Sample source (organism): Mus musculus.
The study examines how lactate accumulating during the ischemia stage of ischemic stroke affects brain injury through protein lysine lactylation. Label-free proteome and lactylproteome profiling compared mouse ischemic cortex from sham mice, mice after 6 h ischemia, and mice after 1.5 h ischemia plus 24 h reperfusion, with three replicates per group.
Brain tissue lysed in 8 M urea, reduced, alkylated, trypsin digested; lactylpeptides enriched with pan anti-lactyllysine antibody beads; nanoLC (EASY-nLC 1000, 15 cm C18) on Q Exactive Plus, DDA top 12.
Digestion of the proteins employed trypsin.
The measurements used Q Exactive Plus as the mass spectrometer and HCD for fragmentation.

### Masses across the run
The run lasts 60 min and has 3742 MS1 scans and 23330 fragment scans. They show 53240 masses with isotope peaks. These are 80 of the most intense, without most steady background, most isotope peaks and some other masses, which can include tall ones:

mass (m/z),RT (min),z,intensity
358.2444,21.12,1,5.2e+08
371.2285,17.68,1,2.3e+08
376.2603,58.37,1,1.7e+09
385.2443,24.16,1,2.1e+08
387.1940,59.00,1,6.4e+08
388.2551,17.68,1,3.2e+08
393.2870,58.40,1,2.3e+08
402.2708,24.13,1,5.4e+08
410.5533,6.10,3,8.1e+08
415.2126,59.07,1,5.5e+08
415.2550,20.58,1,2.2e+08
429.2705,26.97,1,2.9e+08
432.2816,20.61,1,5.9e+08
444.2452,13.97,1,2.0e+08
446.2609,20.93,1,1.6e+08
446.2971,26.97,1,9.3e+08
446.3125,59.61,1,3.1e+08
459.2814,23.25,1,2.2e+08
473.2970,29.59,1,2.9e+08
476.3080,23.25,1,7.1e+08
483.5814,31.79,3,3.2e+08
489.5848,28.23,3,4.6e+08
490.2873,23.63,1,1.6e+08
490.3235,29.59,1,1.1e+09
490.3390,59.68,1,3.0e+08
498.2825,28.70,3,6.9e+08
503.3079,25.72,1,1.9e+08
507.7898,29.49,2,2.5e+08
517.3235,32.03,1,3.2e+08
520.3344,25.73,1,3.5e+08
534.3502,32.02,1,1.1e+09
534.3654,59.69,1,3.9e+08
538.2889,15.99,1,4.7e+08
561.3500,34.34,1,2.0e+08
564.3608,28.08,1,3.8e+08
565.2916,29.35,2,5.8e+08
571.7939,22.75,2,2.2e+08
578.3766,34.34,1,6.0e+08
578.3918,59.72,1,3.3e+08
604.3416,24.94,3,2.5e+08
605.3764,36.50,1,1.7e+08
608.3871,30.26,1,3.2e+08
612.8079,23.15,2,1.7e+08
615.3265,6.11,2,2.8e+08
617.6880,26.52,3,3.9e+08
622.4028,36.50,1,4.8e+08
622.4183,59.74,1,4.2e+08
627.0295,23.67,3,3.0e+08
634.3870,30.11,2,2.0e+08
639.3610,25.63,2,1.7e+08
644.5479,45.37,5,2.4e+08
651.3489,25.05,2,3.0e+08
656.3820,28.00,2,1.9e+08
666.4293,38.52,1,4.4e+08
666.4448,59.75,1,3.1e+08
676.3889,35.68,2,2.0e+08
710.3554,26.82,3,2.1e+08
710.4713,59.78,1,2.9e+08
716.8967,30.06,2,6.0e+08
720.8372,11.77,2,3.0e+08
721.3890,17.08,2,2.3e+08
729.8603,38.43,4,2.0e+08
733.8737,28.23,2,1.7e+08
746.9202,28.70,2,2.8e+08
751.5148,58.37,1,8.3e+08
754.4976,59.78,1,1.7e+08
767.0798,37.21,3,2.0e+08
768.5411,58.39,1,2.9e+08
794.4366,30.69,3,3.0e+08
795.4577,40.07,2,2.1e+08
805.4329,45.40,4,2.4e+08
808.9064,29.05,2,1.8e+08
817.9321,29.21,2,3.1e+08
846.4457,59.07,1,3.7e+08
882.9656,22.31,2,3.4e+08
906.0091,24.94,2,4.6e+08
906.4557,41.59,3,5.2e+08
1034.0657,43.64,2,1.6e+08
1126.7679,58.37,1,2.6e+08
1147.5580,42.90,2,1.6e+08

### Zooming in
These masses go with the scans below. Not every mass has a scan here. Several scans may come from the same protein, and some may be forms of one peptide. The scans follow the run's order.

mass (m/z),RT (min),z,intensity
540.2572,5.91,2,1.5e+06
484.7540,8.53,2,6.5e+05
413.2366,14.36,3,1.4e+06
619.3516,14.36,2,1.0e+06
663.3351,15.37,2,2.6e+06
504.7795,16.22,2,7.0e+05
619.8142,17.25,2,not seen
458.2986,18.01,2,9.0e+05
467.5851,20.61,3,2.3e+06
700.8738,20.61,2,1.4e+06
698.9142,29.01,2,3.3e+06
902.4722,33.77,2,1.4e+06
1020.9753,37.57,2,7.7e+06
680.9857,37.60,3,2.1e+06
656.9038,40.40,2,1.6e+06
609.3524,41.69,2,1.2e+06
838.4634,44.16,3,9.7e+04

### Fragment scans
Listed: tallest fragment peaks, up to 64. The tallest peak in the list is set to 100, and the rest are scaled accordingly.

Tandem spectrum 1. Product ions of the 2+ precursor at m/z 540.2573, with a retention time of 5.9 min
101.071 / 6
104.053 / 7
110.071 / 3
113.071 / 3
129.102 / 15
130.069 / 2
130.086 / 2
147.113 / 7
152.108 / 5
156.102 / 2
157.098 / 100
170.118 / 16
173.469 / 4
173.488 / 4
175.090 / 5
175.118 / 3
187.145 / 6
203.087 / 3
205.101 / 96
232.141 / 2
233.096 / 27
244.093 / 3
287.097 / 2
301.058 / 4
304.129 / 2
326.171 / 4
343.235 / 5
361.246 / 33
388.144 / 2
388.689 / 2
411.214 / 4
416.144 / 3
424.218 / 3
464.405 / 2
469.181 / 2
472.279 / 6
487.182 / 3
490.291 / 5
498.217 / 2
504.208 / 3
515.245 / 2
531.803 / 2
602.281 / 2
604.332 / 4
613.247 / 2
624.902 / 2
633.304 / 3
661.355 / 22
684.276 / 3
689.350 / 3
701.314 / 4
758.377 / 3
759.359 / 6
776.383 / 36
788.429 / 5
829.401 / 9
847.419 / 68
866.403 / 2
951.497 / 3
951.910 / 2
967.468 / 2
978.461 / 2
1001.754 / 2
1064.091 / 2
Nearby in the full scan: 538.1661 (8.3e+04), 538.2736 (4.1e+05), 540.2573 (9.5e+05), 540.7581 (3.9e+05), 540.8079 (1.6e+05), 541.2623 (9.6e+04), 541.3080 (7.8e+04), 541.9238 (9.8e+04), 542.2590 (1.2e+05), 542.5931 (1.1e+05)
Candidate: TMADGNEK(+86.04)K
Confidence: fairly confident, 90%
Peaks accounted for:
205.101 a2
847.419 y7
776.383 y6
361.246 y2
233.096 b2
661.355 y5
129.102 y1-H2O
829.401 y7-H2O
147.113 y1
104.053 immonium M
472.279 y3-H2O
759.359 y6-NH3
175.090 int. MA-CO
490.291 y3
343.235 y2-H2O
604.332 y4
758.377 y6-H2O
244.093 int. NE
424.218 y7++
416.144 int. DGNE
203.087 int. MA
515.245 int. GNEK(+86.04)
130.086 y1-NH3
287.097 int. DGN
978.461 y8

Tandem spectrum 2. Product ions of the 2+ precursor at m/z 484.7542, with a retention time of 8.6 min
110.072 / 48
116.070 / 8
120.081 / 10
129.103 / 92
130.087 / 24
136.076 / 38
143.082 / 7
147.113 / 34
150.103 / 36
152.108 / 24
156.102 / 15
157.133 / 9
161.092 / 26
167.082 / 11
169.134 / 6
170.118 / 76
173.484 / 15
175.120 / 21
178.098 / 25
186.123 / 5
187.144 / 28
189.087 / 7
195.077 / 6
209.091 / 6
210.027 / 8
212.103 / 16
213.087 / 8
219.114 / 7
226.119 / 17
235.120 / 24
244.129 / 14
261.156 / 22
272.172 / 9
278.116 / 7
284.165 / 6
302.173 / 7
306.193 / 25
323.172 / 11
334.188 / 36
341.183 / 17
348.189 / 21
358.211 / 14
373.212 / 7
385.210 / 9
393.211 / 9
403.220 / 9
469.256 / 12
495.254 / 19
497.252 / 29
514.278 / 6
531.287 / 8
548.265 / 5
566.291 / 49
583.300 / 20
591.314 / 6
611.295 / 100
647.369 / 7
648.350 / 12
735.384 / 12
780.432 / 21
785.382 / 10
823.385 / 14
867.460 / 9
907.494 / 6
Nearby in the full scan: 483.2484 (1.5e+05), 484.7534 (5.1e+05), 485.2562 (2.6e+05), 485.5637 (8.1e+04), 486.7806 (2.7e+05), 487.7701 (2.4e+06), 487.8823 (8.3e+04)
Candidate: TSK(+86.04)AFSNK
Confidence: fairly confident, 90%
Peaks accounted for:
129.103 y1-H2O
566.291 y5
147.113 y1
161.092 a2
130.087 y1-NH3
261.156 y2
348.189 y3
780.432 y6
495.254 y4
244.129 y2-NH3
120.081 immonium F
403.220 b3
867.460 y7
385.210 b3-H2O
189.087 b2
373.212 int. SK(+86.04)A

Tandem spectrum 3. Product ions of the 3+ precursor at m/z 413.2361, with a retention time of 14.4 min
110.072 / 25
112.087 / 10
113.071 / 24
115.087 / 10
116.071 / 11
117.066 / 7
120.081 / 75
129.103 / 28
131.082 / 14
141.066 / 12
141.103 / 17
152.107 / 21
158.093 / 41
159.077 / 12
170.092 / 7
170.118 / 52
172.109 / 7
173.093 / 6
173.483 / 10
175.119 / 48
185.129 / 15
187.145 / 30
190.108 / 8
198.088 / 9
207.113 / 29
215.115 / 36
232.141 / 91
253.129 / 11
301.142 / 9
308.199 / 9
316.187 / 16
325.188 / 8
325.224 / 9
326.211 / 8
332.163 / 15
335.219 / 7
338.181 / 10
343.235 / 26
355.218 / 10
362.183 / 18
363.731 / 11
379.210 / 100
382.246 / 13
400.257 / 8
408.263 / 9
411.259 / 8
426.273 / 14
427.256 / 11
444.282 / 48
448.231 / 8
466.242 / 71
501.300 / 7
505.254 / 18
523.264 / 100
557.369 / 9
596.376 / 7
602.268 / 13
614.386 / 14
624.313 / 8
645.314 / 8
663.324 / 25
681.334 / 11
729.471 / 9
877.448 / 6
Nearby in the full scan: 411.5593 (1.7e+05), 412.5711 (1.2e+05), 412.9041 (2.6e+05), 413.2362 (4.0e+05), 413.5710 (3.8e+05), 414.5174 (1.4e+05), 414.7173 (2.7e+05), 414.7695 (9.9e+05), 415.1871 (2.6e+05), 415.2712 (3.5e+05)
Candidate: KK(+86.04)TLGTGSFGR
Confidence: fairly confident, 85%
Competing matches: something unlisted [doubtful, 15%]
Peaks accounted for:
379.210 y3
523.264 y5
232.141 y2
120.081 immonium F
466.242 y4
175.119 y1
444.282 b3
158.093 y1-NH3
215.115 y2-NH3
343.235 b2
663.324 y7-H2O
362.183 y3-NH3
505.254 y5-H2O
316.187 int. K(+86.04)T
332.163 y7-H2O++
426.273 b3-H2O
131.082 int. GT-CO
614.386 b5
159.077 int. GT
141.066 int. GT-H2O
427.256 b3-NH3
253.129 y5-H2O++
681.334 y7
112.087 immonium R-NH3
557.369 b4
325.224 b2-H2O
624.313 y6
448.231 y4-H2O
326.211 b2-NH3
190.108 y3++
596.376 b5-H2O
877.448 y9-H2O

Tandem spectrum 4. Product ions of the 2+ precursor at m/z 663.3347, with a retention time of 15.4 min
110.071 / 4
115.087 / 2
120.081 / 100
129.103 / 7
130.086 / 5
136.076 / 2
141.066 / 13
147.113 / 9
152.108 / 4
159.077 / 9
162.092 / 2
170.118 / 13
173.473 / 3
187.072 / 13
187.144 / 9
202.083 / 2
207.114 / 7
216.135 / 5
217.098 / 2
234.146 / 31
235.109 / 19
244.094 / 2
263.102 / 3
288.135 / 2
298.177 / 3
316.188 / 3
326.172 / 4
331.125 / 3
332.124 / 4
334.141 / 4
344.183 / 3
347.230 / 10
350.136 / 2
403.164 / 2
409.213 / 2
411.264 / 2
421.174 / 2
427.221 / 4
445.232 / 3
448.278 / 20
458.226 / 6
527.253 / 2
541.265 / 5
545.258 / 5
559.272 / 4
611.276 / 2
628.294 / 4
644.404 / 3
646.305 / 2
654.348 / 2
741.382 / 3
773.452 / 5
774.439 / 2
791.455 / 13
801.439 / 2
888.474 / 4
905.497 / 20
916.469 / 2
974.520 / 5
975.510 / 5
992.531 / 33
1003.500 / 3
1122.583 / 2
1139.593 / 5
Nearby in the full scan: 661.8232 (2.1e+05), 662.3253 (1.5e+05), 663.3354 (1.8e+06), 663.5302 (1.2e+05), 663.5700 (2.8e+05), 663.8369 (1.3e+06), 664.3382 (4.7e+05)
Candidate: ADFSNEK(+86.04)TISK
Confidence: fairly confident, 90%
Peaks accounted for:
120.081 immonium F
992.531 y8
234.146 y2
448.278 y4
905.497 y7
235.109 int. FS
187.072 b2
791.455 y6
347.230 y3
147.113 y1
159.077 a2
207.114 int. FS-CO
129.103 y1-H2O
458.226 int. NEK(+86.04)
130.086 y1-NH3
974.520 y8-H2O
975.510 y8-NH3
1139.593 y9
216.135 y2-H2O
545.258 int. SNEK(+86.04)
427.221 int. EK(+86.04)T-H2O
334.141 b3
888.474 y7-NH3
326.172 int. EK(+86.04)-H2O
559.272 int. NEK(+86.04)T
332.124 int. DFS-H2O
644.404 y5-H2O
298.177 int. K(+86.04)T-H2O
331.125 int. SNE
344.183 int. EK(+86.04)
316.188 int. K(+86.04)T
263.102 int. DF
445.232 int. EK(+86.04)T
244.094 int. NE
403.164 b4-H2O
202.083 int. SN
350.136 int. DFS
421.174 b4
217.098 int. FS-H2O

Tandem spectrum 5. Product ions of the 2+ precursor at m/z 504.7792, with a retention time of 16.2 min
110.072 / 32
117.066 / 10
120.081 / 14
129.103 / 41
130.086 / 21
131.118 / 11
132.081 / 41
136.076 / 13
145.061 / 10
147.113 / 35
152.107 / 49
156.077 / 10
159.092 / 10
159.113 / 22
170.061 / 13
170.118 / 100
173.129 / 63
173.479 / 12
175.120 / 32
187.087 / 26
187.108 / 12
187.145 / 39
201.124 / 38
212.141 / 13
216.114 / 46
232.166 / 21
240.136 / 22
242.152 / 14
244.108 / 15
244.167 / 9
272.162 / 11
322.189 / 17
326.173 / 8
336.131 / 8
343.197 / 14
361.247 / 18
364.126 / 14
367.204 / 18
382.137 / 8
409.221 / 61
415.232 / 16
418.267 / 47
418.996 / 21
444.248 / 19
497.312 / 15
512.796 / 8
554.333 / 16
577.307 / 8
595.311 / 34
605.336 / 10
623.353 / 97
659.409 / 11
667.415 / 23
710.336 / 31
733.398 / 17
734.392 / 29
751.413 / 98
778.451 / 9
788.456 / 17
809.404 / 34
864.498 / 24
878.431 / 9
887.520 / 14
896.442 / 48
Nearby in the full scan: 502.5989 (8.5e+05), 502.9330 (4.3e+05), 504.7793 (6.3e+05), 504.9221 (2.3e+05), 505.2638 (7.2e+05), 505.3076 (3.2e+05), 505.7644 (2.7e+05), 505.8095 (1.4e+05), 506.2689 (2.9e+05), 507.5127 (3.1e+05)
Candidate: GSLQK(+86.04)SFR
Confidence: fairly confident, 90%
Peaks accounted for:
751.413 y5
623.353 y4
409.221 y3
175.120 y1
734.392 y5-NH3
864.498 y6
240.136 b3-H2O
367.204 y5-H2O++
733.398 y5-H2O
322.189 y2
120.081 immonium F
145.061 b2
117.066 a2

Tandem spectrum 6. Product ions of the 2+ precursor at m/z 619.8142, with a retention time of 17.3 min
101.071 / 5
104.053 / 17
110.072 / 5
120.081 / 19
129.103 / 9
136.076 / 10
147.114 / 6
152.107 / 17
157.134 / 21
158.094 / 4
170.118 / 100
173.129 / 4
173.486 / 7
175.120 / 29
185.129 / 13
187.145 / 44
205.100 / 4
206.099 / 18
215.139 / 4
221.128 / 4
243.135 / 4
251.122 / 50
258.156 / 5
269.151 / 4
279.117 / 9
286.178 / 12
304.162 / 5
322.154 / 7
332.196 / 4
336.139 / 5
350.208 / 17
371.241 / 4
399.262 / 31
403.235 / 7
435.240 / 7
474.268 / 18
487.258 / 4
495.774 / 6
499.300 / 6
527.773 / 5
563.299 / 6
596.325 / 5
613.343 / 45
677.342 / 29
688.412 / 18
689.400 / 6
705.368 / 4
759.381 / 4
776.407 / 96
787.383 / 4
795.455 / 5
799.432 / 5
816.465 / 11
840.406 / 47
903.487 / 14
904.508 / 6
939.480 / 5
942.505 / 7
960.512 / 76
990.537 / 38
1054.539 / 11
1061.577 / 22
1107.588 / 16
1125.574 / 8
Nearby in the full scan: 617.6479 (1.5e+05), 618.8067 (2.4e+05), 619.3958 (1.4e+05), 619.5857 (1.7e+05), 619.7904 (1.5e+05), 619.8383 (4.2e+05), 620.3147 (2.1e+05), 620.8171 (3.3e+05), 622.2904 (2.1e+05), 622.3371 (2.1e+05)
Candidate: MFGSQK(+86.04)AVER
Confidence: fairly confident, 90%
Peaks accounted for:
960.512 y8
251.122 a2
175.120 y1
120.081 immonium F
474.268 y4
688.412 y5
104.053 immonium M
1107.588 y9
903.487 y7
816.465 y6
279.117 b2
403.235 y3
942.505 y8-H2O
101.071 immonium Q
304.162 y2
336.139 b3
799.432 y6-NH3
158.094 y1-NH3

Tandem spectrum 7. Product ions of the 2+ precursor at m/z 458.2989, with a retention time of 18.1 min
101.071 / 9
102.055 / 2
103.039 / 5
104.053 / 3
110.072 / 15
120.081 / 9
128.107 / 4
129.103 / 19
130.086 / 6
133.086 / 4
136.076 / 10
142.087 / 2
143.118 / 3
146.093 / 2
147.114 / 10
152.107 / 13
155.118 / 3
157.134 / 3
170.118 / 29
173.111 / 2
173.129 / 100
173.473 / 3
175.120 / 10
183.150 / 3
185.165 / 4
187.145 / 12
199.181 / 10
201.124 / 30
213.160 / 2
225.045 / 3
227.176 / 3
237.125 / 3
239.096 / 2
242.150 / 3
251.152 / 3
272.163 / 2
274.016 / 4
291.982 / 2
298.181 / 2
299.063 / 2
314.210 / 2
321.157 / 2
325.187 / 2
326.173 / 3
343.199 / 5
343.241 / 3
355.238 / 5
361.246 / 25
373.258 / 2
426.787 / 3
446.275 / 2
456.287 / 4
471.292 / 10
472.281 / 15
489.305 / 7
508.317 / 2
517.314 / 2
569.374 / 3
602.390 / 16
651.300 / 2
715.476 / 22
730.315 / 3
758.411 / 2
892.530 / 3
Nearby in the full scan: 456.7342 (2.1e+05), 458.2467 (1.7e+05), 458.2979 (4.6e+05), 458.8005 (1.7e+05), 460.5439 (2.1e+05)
Candidate: TVLLQK(+86.04)K
Confidence: fairly confident, 90%
Peaks accounted for:
173.129 a2
201.124 b2
361.246 y2
715.476 y5
129.103 y1-H2O
602.390 y4
472.281 y3-NH3
147.114 y1
199.181 int. LL-CO
471.292 y3-H2O
101.071 immonium Q
489.305 y3
130.086 y1-NH3
355.238 int. LLQ
343.199 int. QK(+86.04)
185.165 int. VL-CO
456.287 int. LQK(+86.04)
227.176 int. LL
242.150 int. LQ
213.160 int. VL
314.210 b3

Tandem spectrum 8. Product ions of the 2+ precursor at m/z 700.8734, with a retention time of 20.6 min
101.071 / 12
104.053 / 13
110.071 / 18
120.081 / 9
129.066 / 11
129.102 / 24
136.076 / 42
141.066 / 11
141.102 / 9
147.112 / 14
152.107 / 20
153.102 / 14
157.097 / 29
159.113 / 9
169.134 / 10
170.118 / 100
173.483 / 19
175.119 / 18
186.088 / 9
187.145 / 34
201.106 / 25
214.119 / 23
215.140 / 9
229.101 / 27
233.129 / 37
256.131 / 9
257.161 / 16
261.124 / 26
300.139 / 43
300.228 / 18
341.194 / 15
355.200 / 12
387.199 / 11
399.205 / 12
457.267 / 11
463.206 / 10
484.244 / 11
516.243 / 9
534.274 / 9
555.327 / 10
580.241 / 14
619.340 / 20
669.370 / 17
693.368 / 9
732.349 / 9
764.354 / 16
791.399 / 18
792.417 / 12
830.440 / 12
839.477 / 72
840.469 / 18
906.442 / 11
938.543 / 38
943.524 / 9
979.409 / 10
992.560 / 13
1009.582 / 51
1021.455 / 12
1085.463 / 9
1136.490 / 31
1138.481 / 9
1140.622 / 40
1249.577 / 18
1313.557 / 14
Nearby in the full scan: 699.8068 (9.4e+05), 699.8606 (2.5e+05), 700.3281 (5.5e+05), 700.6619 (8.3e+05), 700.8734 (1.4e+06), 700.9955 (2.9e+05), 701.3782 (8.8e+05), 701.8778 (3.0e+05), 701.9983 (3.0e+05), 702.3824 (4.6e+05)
Candidate: YPMAVGLNK(+86.04)GHK
Confidence: fairly confident, 90%
Peaks accounted for:
839.477 y7
1009.582 y9
300.139 int. PMA
136.076 immonium Y
1140.622 y10
938.543 y8
233.129 a2
261.124 b2
129.102 y1-H2O
619.340 y11++
110.071 immonium H
669.370 y5
341.194 y3
147.112 y1
992.560 y9-NH3
104.053 immonium M
399.205 int. PMAV
463.206 b4
555.327 y4

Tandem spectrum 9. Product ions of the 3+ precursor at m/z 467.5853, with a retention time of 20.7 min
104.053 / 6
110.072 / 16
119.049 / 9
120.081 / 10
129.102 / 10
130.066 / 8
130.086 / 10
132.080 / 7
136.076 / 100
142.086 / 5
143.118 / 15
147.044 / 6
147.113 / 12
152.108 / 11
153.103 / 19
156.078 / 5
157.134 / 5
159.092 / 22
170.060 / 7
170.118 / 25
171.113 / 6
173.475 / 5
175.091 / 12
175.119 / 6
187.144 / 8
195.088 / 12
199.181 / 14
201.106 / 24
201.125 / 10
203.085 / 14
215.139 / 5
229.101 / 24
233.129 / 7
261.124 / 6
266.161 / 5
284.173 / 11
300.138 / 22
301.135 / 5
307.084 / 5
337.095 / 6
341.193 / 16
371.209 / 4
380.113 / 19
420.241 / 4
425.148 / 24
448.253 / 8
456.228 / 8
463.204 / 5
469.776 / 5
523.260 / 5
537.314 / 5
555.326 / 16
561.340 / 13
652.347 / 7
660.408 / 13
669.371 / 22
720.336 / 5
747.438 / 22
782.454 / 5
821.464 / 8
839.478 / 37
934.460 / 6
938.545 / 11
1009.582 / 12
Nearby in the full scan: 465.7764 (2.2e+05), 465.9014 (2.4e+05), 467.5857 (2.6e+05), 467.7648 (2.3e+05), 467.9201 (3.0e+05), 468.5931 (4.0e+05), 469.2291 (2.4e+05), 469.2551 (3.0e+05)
The same neutral mass as scan 8, at another charge and at about the same time. The peaks in common include scan 8's b4, y1, y3, y4, y5, y7, y8 and y9.
Candidate: YPMAVGLNK(+86.04)GHK
Confidence: fairly confident, 90%
Peaks accounted for:
136.076 immonium Y
839.478 y7
669.371 y5
300.138 int. PMA
341.193 y3
555.326 y4
110.072 immonium H
1009.582 y9
147.113 y1
284.173 y2
938.545 y8
129.102 y1-H2O
130.086 y1-NH3
456.228 int. PMAVG
652.347 y5-NH3
233.129 a2
104.053 immonium M
261.124 b2
463.204 b4
523.260 int. NK(+86.04)GH
266.161 y2-H2O
782.454 y6
469.776 y8++
537.314 y4-H2O
420.241 y7++

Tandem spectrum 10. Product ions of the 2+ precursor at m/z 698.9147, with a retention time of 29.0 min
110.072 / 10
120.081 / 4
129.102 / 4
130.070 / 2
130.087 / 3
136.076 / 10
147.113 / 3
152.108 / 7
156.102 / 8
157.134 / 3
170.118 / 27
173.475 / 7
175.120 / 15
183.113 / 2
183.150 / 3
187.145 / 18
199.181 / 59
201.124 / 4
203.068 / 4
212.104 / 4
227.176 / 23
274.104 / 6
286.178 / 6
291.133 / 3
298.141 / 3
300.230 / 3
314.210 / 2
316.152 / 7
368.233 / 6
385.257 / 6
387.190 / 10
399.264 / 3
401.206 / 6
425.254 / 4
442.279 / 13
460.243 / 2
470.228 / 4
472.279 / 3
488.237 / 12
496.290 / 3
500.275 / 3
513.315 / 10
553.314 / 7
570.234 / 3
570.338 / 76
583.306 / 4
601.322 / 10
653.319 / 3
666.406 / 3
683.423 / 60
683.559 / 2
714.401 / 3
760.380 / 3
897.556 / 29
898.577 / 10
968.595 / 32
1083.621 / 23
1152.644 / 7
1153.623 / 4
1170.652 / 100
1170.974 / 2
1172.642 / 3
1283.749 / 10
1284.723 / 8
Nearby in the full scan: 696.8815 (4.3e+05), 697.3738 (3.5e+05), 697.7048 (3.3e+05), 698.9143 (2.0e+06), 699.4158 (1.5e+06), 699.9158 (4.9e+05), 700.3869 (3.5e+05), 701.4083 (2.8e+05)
Candidate: ILSDAK(+86.04)LGAGPLR
Confidence: fairly confident, 90%
Peaks accounted for:
1170.652 y11
570.338 y6
683.423 y7
199.181 a2
968.595 y9
897.556 y8
227.176 b2
1083.621 y10
175.120 y1
442.279 y4
488.237 int. SDAK(+86.04)
387.190 int. LSDA
1283.749 y12
513.315 y5
1152.644 y11-H2O
316.152 int. LSD
553.314 y6-NH3
385.257 y3
274.104 int. SDA
401.206 int. DAK(+86.04)
368.233 y3-NH3
286.178 int. AK(+86.04)
201.124 int. LS
1153.623 y11-NH3
425.254 y4-NH3
203.068 int. SD
472.279 a5
298.141 int. LSD-H2O
399.264 int. AK(+86.04)L
500.275 b5
714.401 b6
496.290 y5-NH3
183.113 int. LS-H2O
314.210 b3

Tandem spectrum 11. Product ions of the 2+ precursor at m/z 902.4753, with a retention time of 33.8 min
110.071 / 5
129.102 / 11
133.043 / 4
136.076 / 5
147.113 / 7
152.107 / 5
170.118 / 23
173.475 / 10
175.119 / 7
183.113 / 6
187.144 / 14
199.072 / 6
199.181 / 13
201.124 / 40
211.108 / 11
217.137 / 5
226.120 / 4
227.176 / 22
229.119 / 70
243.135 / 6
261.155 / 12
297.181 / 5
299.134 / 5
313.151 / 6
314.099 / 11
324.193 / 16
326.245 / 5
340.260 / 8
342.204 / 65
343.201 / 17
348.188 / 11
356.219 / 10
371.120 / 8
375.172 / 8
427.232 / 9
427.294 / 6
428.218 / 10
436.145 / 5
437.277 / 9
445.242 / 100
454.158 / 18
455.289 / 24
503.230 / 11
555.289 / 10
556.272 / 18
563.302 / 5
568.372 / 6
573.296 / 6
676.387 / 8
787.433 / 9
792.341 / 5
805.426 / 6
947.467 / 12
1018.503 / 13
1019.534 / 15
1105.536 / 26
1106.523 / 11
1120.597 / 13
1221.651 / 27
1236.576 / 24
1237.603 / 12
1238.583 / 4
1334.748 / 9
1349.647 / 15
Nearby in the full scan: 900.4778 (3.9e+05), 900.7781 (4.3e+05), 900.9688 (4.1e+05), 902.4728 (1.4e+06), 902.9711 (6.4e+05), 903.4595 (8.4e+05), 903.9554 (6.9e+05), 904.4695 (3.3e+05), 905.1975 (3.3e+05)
Candidate: EVLLLMSAC(+57.02)K(+86.04)QPSNK
Confidence: fairly confident, 90%
Peaks accounted for:
445.242 y4
229.119 b2
342.204 b3
201.124 a2
1105.536 y9
1236.576 y10
455.289 b4
227.176 int. LL
556.272 y5-NH3
343.201 int. K(+86.04)Q
324.193 b3-H2O
1349.647 y11
199.181 int. LL-CO
1018.503 y8
947.467 y7
261.155 y2
348.188 y3
129.102 y1-H2O
503.230 int. C(+57.02)K(+86.04)Q
211.108 b2-H2O
428.218 y4-NH3
555.289 y5-H2O
427.232 y4-H2O
437.277 b4-H2O
787.433 y6
375.172 int. C(+57.02)K(+86.04)
340.260 int. LLL
147.113 y1
427.294 a4
568.372 b5
573.296 y5
313.151 int. QPS
326.245 int. VLL
299.134 int. PSN
226.120 int. QP
133.043 immonium C(cam)

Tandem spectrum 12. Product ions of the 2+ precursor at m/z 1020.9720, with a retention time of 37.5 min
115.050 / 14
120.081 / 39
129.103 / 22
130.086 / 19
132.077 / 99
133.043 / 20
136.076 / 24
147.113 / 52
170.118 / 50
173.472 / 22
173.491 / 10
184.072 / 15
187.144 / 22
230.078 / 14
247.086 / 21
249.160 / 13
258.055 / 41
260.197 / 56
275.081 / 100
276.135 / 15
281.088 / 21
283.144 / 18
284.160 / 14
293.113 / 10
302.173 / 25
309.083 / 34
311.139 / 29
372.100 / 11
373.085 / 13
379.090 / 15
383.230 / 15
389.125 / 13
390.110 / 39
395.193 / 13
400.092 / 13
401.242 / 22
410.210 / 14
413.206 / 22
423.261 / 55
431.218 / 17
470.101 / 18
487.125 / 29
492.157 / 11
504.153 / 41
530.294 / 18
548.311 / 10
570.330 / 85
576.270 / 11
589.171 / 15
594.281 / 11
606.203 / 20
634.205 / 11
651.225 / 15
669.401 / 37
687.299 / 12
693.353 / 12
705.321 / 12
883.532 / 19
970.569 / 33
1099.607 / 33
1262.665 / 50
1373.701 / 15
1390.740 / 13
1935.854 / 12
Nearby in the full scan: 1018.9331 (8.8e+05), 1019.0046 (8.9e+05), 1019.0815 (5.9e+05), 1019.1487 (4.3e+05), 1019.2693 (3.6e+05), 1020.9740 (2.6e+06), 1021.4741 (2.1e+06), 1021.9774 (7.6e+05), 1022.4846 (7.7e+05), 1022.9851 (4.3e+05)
Candidate: NC(+57.02)NDFQYESK(+86.04)VFYLK
Confidence: fairly confident, 90%
Peaks accounted for:
275.081 b2
570.330 y4
260.197 y2
423.261 y3
147.113 y1
1262.665 y9
258.055 b2-NH3
504.153 b4
120.081 immonium F
390.110 int. C(+57.02)ND
669.401 y5
970.569 y7
1099.607 y8
311.139 int. FY
487.125 b4-NH3
302.173 int. SK(+86.04)
136.076 immonium Y
401.242 int. SK(+86.04)V
129.103 y1-H2O
413.206 int. ESK(+86.04)-H2O
247.086 a2
133.043 immonium C(cam)
883.532 y6
130.086 y1-NH3
283.144 int. FY-CO
431.218 int. ESK(+86.04)
383.230 int. SK(+86.04)V-H2O
651.225 b5
1373.701 y10-NH3
276.135 int. FQ
284.160 int. SK(+86.04)-H2O
230.078 int. ND
410.210 int. VFY
389.125 b3
1390.740 y10
594.281 int. YESK(+86.04)
372.100 b3-NH3
293.113 int. YE
548.311 int. SK(+86.04)VF

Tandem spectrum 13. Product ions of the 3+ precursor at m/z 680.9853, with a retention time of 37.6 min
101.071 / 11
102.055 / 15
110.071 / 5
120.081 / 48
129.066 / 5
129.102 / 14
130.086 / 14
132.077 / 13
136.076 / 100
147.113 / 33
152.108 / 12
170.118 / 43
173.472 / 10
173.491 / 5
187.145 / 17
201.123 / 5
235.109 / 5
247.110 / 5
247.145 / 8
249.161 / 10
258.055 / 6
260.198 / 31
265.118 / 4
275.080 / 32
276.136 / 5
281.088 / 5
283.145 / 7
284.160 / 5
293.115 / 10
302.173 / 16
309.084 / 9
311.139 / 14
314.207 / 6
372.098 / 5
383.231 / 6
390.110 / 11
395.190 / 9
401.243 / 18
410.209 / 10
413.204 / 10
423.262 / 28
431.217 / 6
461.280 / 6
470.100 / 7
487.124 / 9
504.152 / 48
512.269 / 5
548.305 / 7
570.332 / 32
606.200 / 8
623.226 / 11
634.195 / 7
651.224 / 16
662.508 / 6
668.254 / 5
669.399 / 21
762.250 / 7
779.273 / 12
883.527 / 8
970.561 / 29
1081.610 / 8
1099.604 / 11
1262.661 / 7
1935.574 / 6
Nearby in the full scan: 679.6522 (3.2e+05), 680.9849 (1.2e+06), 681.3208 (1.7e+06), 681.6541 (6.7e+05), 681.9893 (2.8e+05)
Same neutral mass as scan 12, at another charge and at about the same time. The peaks in common include that scan's y2, y3, y4, y5, y6, y7, y8 and y9.
Candidate: NC(+57.02)NDFQYESK(+86.04)VFYLK
Confidence: fairly confident, 90%
Peaks accounted for:
136.076 immonium Y
504.152 b4
120.081 immonium F
147.113 y1
570.332 y4
275.080 b2
260.198 y2
970.561 y7
423.262 y3
669.399 y5
401.243 int. SK(+86.04)V
302.173 int. SK(+86.04)
651.224 b5
102.055 immonium E
129.102 y1-H2O
311.139 int. FY
130.086 y1-NH3
779.273 b6
101.071 immonium Q
390.110 int. C(+57.02)ND
623.226 a5
1099.604 y8
410.209 int. VFY
293.115 int. YE
413.204 int. ESK(+86.04)-H2O
487.124 b4-NH3
247.145 int. VF
883.527 y6
1081.610 y8-H2O
283.145 int. FY-CO
548.305 int. SK(+86.04)VF
1262.661 y9
762.250 b6-NH3
634.195 b5-NH3
383.231 int. SK(+86.04)V-H2O
431.217 int. ESK(+86.04)
258.055 b2-NH3
314.207 int. K(+86.04)V
461.280 int. K(+86.04)VF
372.098 b3-NH3
276.136 int. FQ
284.160 int. SK(+86.04)-H2O
265.118 int. YE-CO

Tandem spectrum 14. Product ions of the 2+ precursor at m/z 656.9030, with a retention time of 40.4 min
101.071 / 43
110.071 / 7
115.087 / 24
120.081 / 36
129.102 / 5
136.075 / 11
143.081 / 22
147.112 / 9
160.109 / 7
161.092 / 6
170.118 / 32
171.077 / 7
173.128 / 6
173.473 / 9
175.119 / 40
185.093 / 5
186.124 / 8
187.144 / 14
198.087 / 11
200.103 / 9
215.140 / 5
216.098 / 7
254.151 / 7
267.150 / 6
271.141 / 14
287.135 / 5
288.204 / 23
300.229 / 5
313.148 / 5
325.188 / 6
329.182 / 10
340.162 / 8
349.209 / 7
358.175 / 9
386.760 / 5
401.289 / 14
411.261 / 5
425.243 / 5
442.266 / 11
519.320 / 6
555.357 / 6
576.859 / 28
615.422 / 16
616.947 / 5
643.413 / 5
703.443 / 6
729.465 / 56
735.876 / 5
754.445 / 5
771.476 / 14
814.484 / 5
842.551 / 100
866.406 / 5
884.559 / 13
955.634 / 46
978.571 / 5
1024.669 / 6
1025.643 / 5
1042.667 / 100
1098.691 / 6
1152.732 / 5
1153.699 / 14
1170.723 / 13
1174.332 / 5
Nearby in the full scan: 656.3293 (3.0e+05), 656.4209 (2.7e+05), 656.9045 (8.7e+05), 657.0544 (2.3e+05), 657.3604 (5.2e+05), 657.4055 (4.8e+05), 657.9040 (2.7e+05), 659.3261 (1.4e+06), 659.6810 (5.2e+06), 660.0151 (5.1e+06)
Candidate: AAQSLLNK(+86.04)LIR
Confidence: fairly confident, 90%
Peaks accounted for:
1042.667 y8
842.551 y6
729.465 y5
955.634 y7
101.071 immonium Q
175.119 y1
576.859 y9-H2O++
115.087 a2
288.204 y2
143.081 b2
615.422 y4
1153.699 y9-NH3
401.289 y3
271.141 b3
1170.723 y9
442.266 int. LNK(+86.04)
198.087 int. QS-H2O
329.182 int. NK(+86.04)
358.175 b4
200.103 int. AQ
340.162 b4-H2O
216.098 int. QS
555.357 int. LLNK(+86.04)
1025.643 y8-NH3
287.135 int. AQS

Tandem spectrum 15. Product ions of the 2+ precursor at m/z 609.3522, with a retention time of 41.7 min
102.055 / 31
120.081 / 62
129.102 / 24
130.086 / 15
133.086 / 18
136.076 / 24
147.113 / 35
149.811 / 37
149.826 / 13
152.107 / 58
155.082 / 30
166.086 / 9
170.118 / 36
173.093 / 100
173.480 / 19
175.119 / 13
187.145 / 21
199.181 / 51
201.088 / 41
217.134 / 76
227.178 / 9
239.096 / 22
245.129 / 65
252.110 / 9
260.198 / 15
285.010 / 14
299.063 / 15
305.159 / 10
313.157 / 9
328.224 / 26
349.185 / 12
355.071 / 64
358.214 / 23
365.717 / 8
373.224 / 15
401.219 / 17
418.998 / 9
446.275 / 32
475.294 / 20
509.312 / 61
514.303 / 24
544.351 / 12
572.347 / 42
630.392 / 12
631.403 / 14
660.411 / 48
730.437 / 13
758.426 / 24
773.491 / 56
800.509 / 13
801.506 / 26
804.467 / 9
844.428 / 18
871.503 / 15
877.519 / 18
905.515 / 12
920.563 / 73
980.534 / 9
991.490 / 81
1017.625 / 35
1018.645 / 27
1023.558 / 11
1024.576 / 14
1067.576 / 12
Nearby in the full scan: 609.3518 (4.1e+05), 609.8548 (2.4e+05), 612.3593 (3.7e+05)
Candidate: AEPFIK(+86.04)WLK
Confidence: fairly confident, 90%
Peaks accounted for:
173.093 a2
920.563 y6
120.081 immonium F
509.312 y7++
773.491 y5
660.411 y4
572.347 int. PFIK(+86.04)
201.088 b2
1017.625 y7
147.113 y1
446.275 y3
102.055 immonium E
514.303 int. IK(+86.04)W
758.426 int. PFIK(+86.04)W
129.102 y1-H2O
358.214 int. PFI
475.294 int. FIK(+86.04)
260.198 y2
130.086 y1-NH3

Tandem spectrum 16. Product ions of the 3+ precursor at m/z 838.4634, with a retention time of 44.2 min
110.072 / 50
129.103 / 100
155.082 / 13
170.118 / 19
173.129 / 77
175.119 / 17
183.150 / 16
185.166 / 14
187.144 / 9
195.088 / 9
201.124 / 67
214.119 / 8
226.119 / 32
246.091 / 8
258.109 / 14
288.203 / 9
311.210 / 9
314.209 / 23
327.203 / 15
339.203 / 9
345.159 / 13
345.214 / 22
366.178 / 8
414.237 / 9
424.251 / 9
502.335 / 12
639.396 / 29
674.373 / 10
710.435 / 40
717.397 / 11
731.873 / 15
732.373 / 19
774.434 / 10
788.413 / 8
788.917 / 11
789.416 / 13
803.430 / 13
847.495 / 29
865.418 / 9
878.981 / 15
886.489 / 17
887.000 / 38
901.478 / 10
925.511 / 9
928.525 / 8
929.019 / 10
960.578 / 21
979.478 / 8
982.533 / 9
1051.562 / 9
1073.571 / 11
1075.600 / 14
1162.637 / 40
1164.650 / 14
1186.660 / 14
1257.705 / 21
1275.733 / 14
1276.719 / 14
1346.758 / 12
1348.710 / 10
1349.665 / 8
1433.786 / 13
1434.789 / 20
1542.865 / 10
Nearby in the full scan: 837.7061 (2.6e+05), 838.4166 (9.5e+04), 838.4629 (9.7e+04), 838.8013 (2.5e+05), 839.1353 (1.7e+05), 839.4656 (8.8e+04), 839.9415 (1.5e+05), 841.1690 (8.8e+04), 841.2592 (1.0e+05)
Candidate: TVIVNMVDVAK(+86.04)ALNRPPTYPTK
Confidence: tentative, 40%
Competing matches: something unlisted [tentative, 60%]
Peaks accounted for:
129.103 y1-H2O
173.129 a2
201.124 b2
314.209 b3
345.214 y3
1257.705 y11
878.981 y15++
327.203 y3-H2O
1186.660 y10
803.430 y7
345.159 int. VNM
1073.571 y9
929.019 y16++ 13C
1542.865 y13
928.525 y16++

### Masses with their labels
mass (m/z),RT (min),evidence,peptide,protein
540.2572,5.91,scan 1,TMADGNEK(+86.04)K,Ywhah
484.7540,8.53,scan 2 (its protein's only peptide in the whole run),TSK(+86.04)AFSNK,Xpot (rests on one peptide)
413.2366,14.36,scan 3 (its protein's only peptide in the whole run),KK(+86.04)TLGTGSFGR,Prkacb (rests on one peptide)
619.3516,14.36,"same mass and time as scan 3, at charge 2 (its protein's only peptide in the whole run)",KK(+86.04)TLGTGSFGR,Prkacb (rests on one peptide)
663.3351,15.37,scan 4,ADFSNEK(+86.04)TISK,Acyp2
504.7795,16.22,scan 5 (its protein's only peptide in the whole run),GSLQK(+86.04)SFR,Lama2 (rests on one peptide)
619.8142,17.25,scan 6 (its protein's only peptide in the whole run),MFGSQK(+86.04)AVER,Hcn2 (or a close relative) (rests on one peptide)
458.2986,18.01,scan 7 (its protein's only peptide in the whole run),TVLLQK(+86.04)K,Shank1 (rests on one peptide)
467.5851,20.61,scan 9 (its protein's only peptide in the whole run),YPMAVGLNK(+86.04)GHK,Rpl36 (rests on one peptide)
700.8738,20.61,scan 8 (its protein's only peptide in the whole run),YPMAVGLNK(+86.04)GHK,Rpl36 (rests on one peptide)
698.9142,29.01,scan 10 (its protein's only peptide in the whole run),ILSDAK(+86.04)LGAGPLR,P2ry12 (rests on one peptide)
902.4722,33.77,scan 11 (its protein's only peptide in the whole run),EVLLLMSAC(+57.02)K(+86.04)QPSNK,Synpr (rests on one peptide)
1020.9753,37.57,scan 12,NC(+57.02)NDFQYESK(+86.04)VFYLK,Ywhah
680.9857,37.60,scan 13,NC(+57.02)NDFQYESK(+86.04)VFYLK,Ywhah
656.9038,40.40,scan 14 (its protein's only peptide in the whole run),AAQSLLNK(+86.04)LIR,Ddx19a (rests on one peptide)
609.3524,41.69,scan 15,AEPFIK(+86.04)WLK,Eif5
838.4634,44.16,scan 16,TVIVNMVDVAK(+86.04)ALNRPPTYPTK (only a guess),"Eif5, if the peptide is right"

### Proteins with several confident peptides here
- Scans 1, 12 and 13: 2 peptides of 14-3-3 protein eta (Ywhah, P68510). These scans cover residues 70-78 and 111-125 of its 246 residues.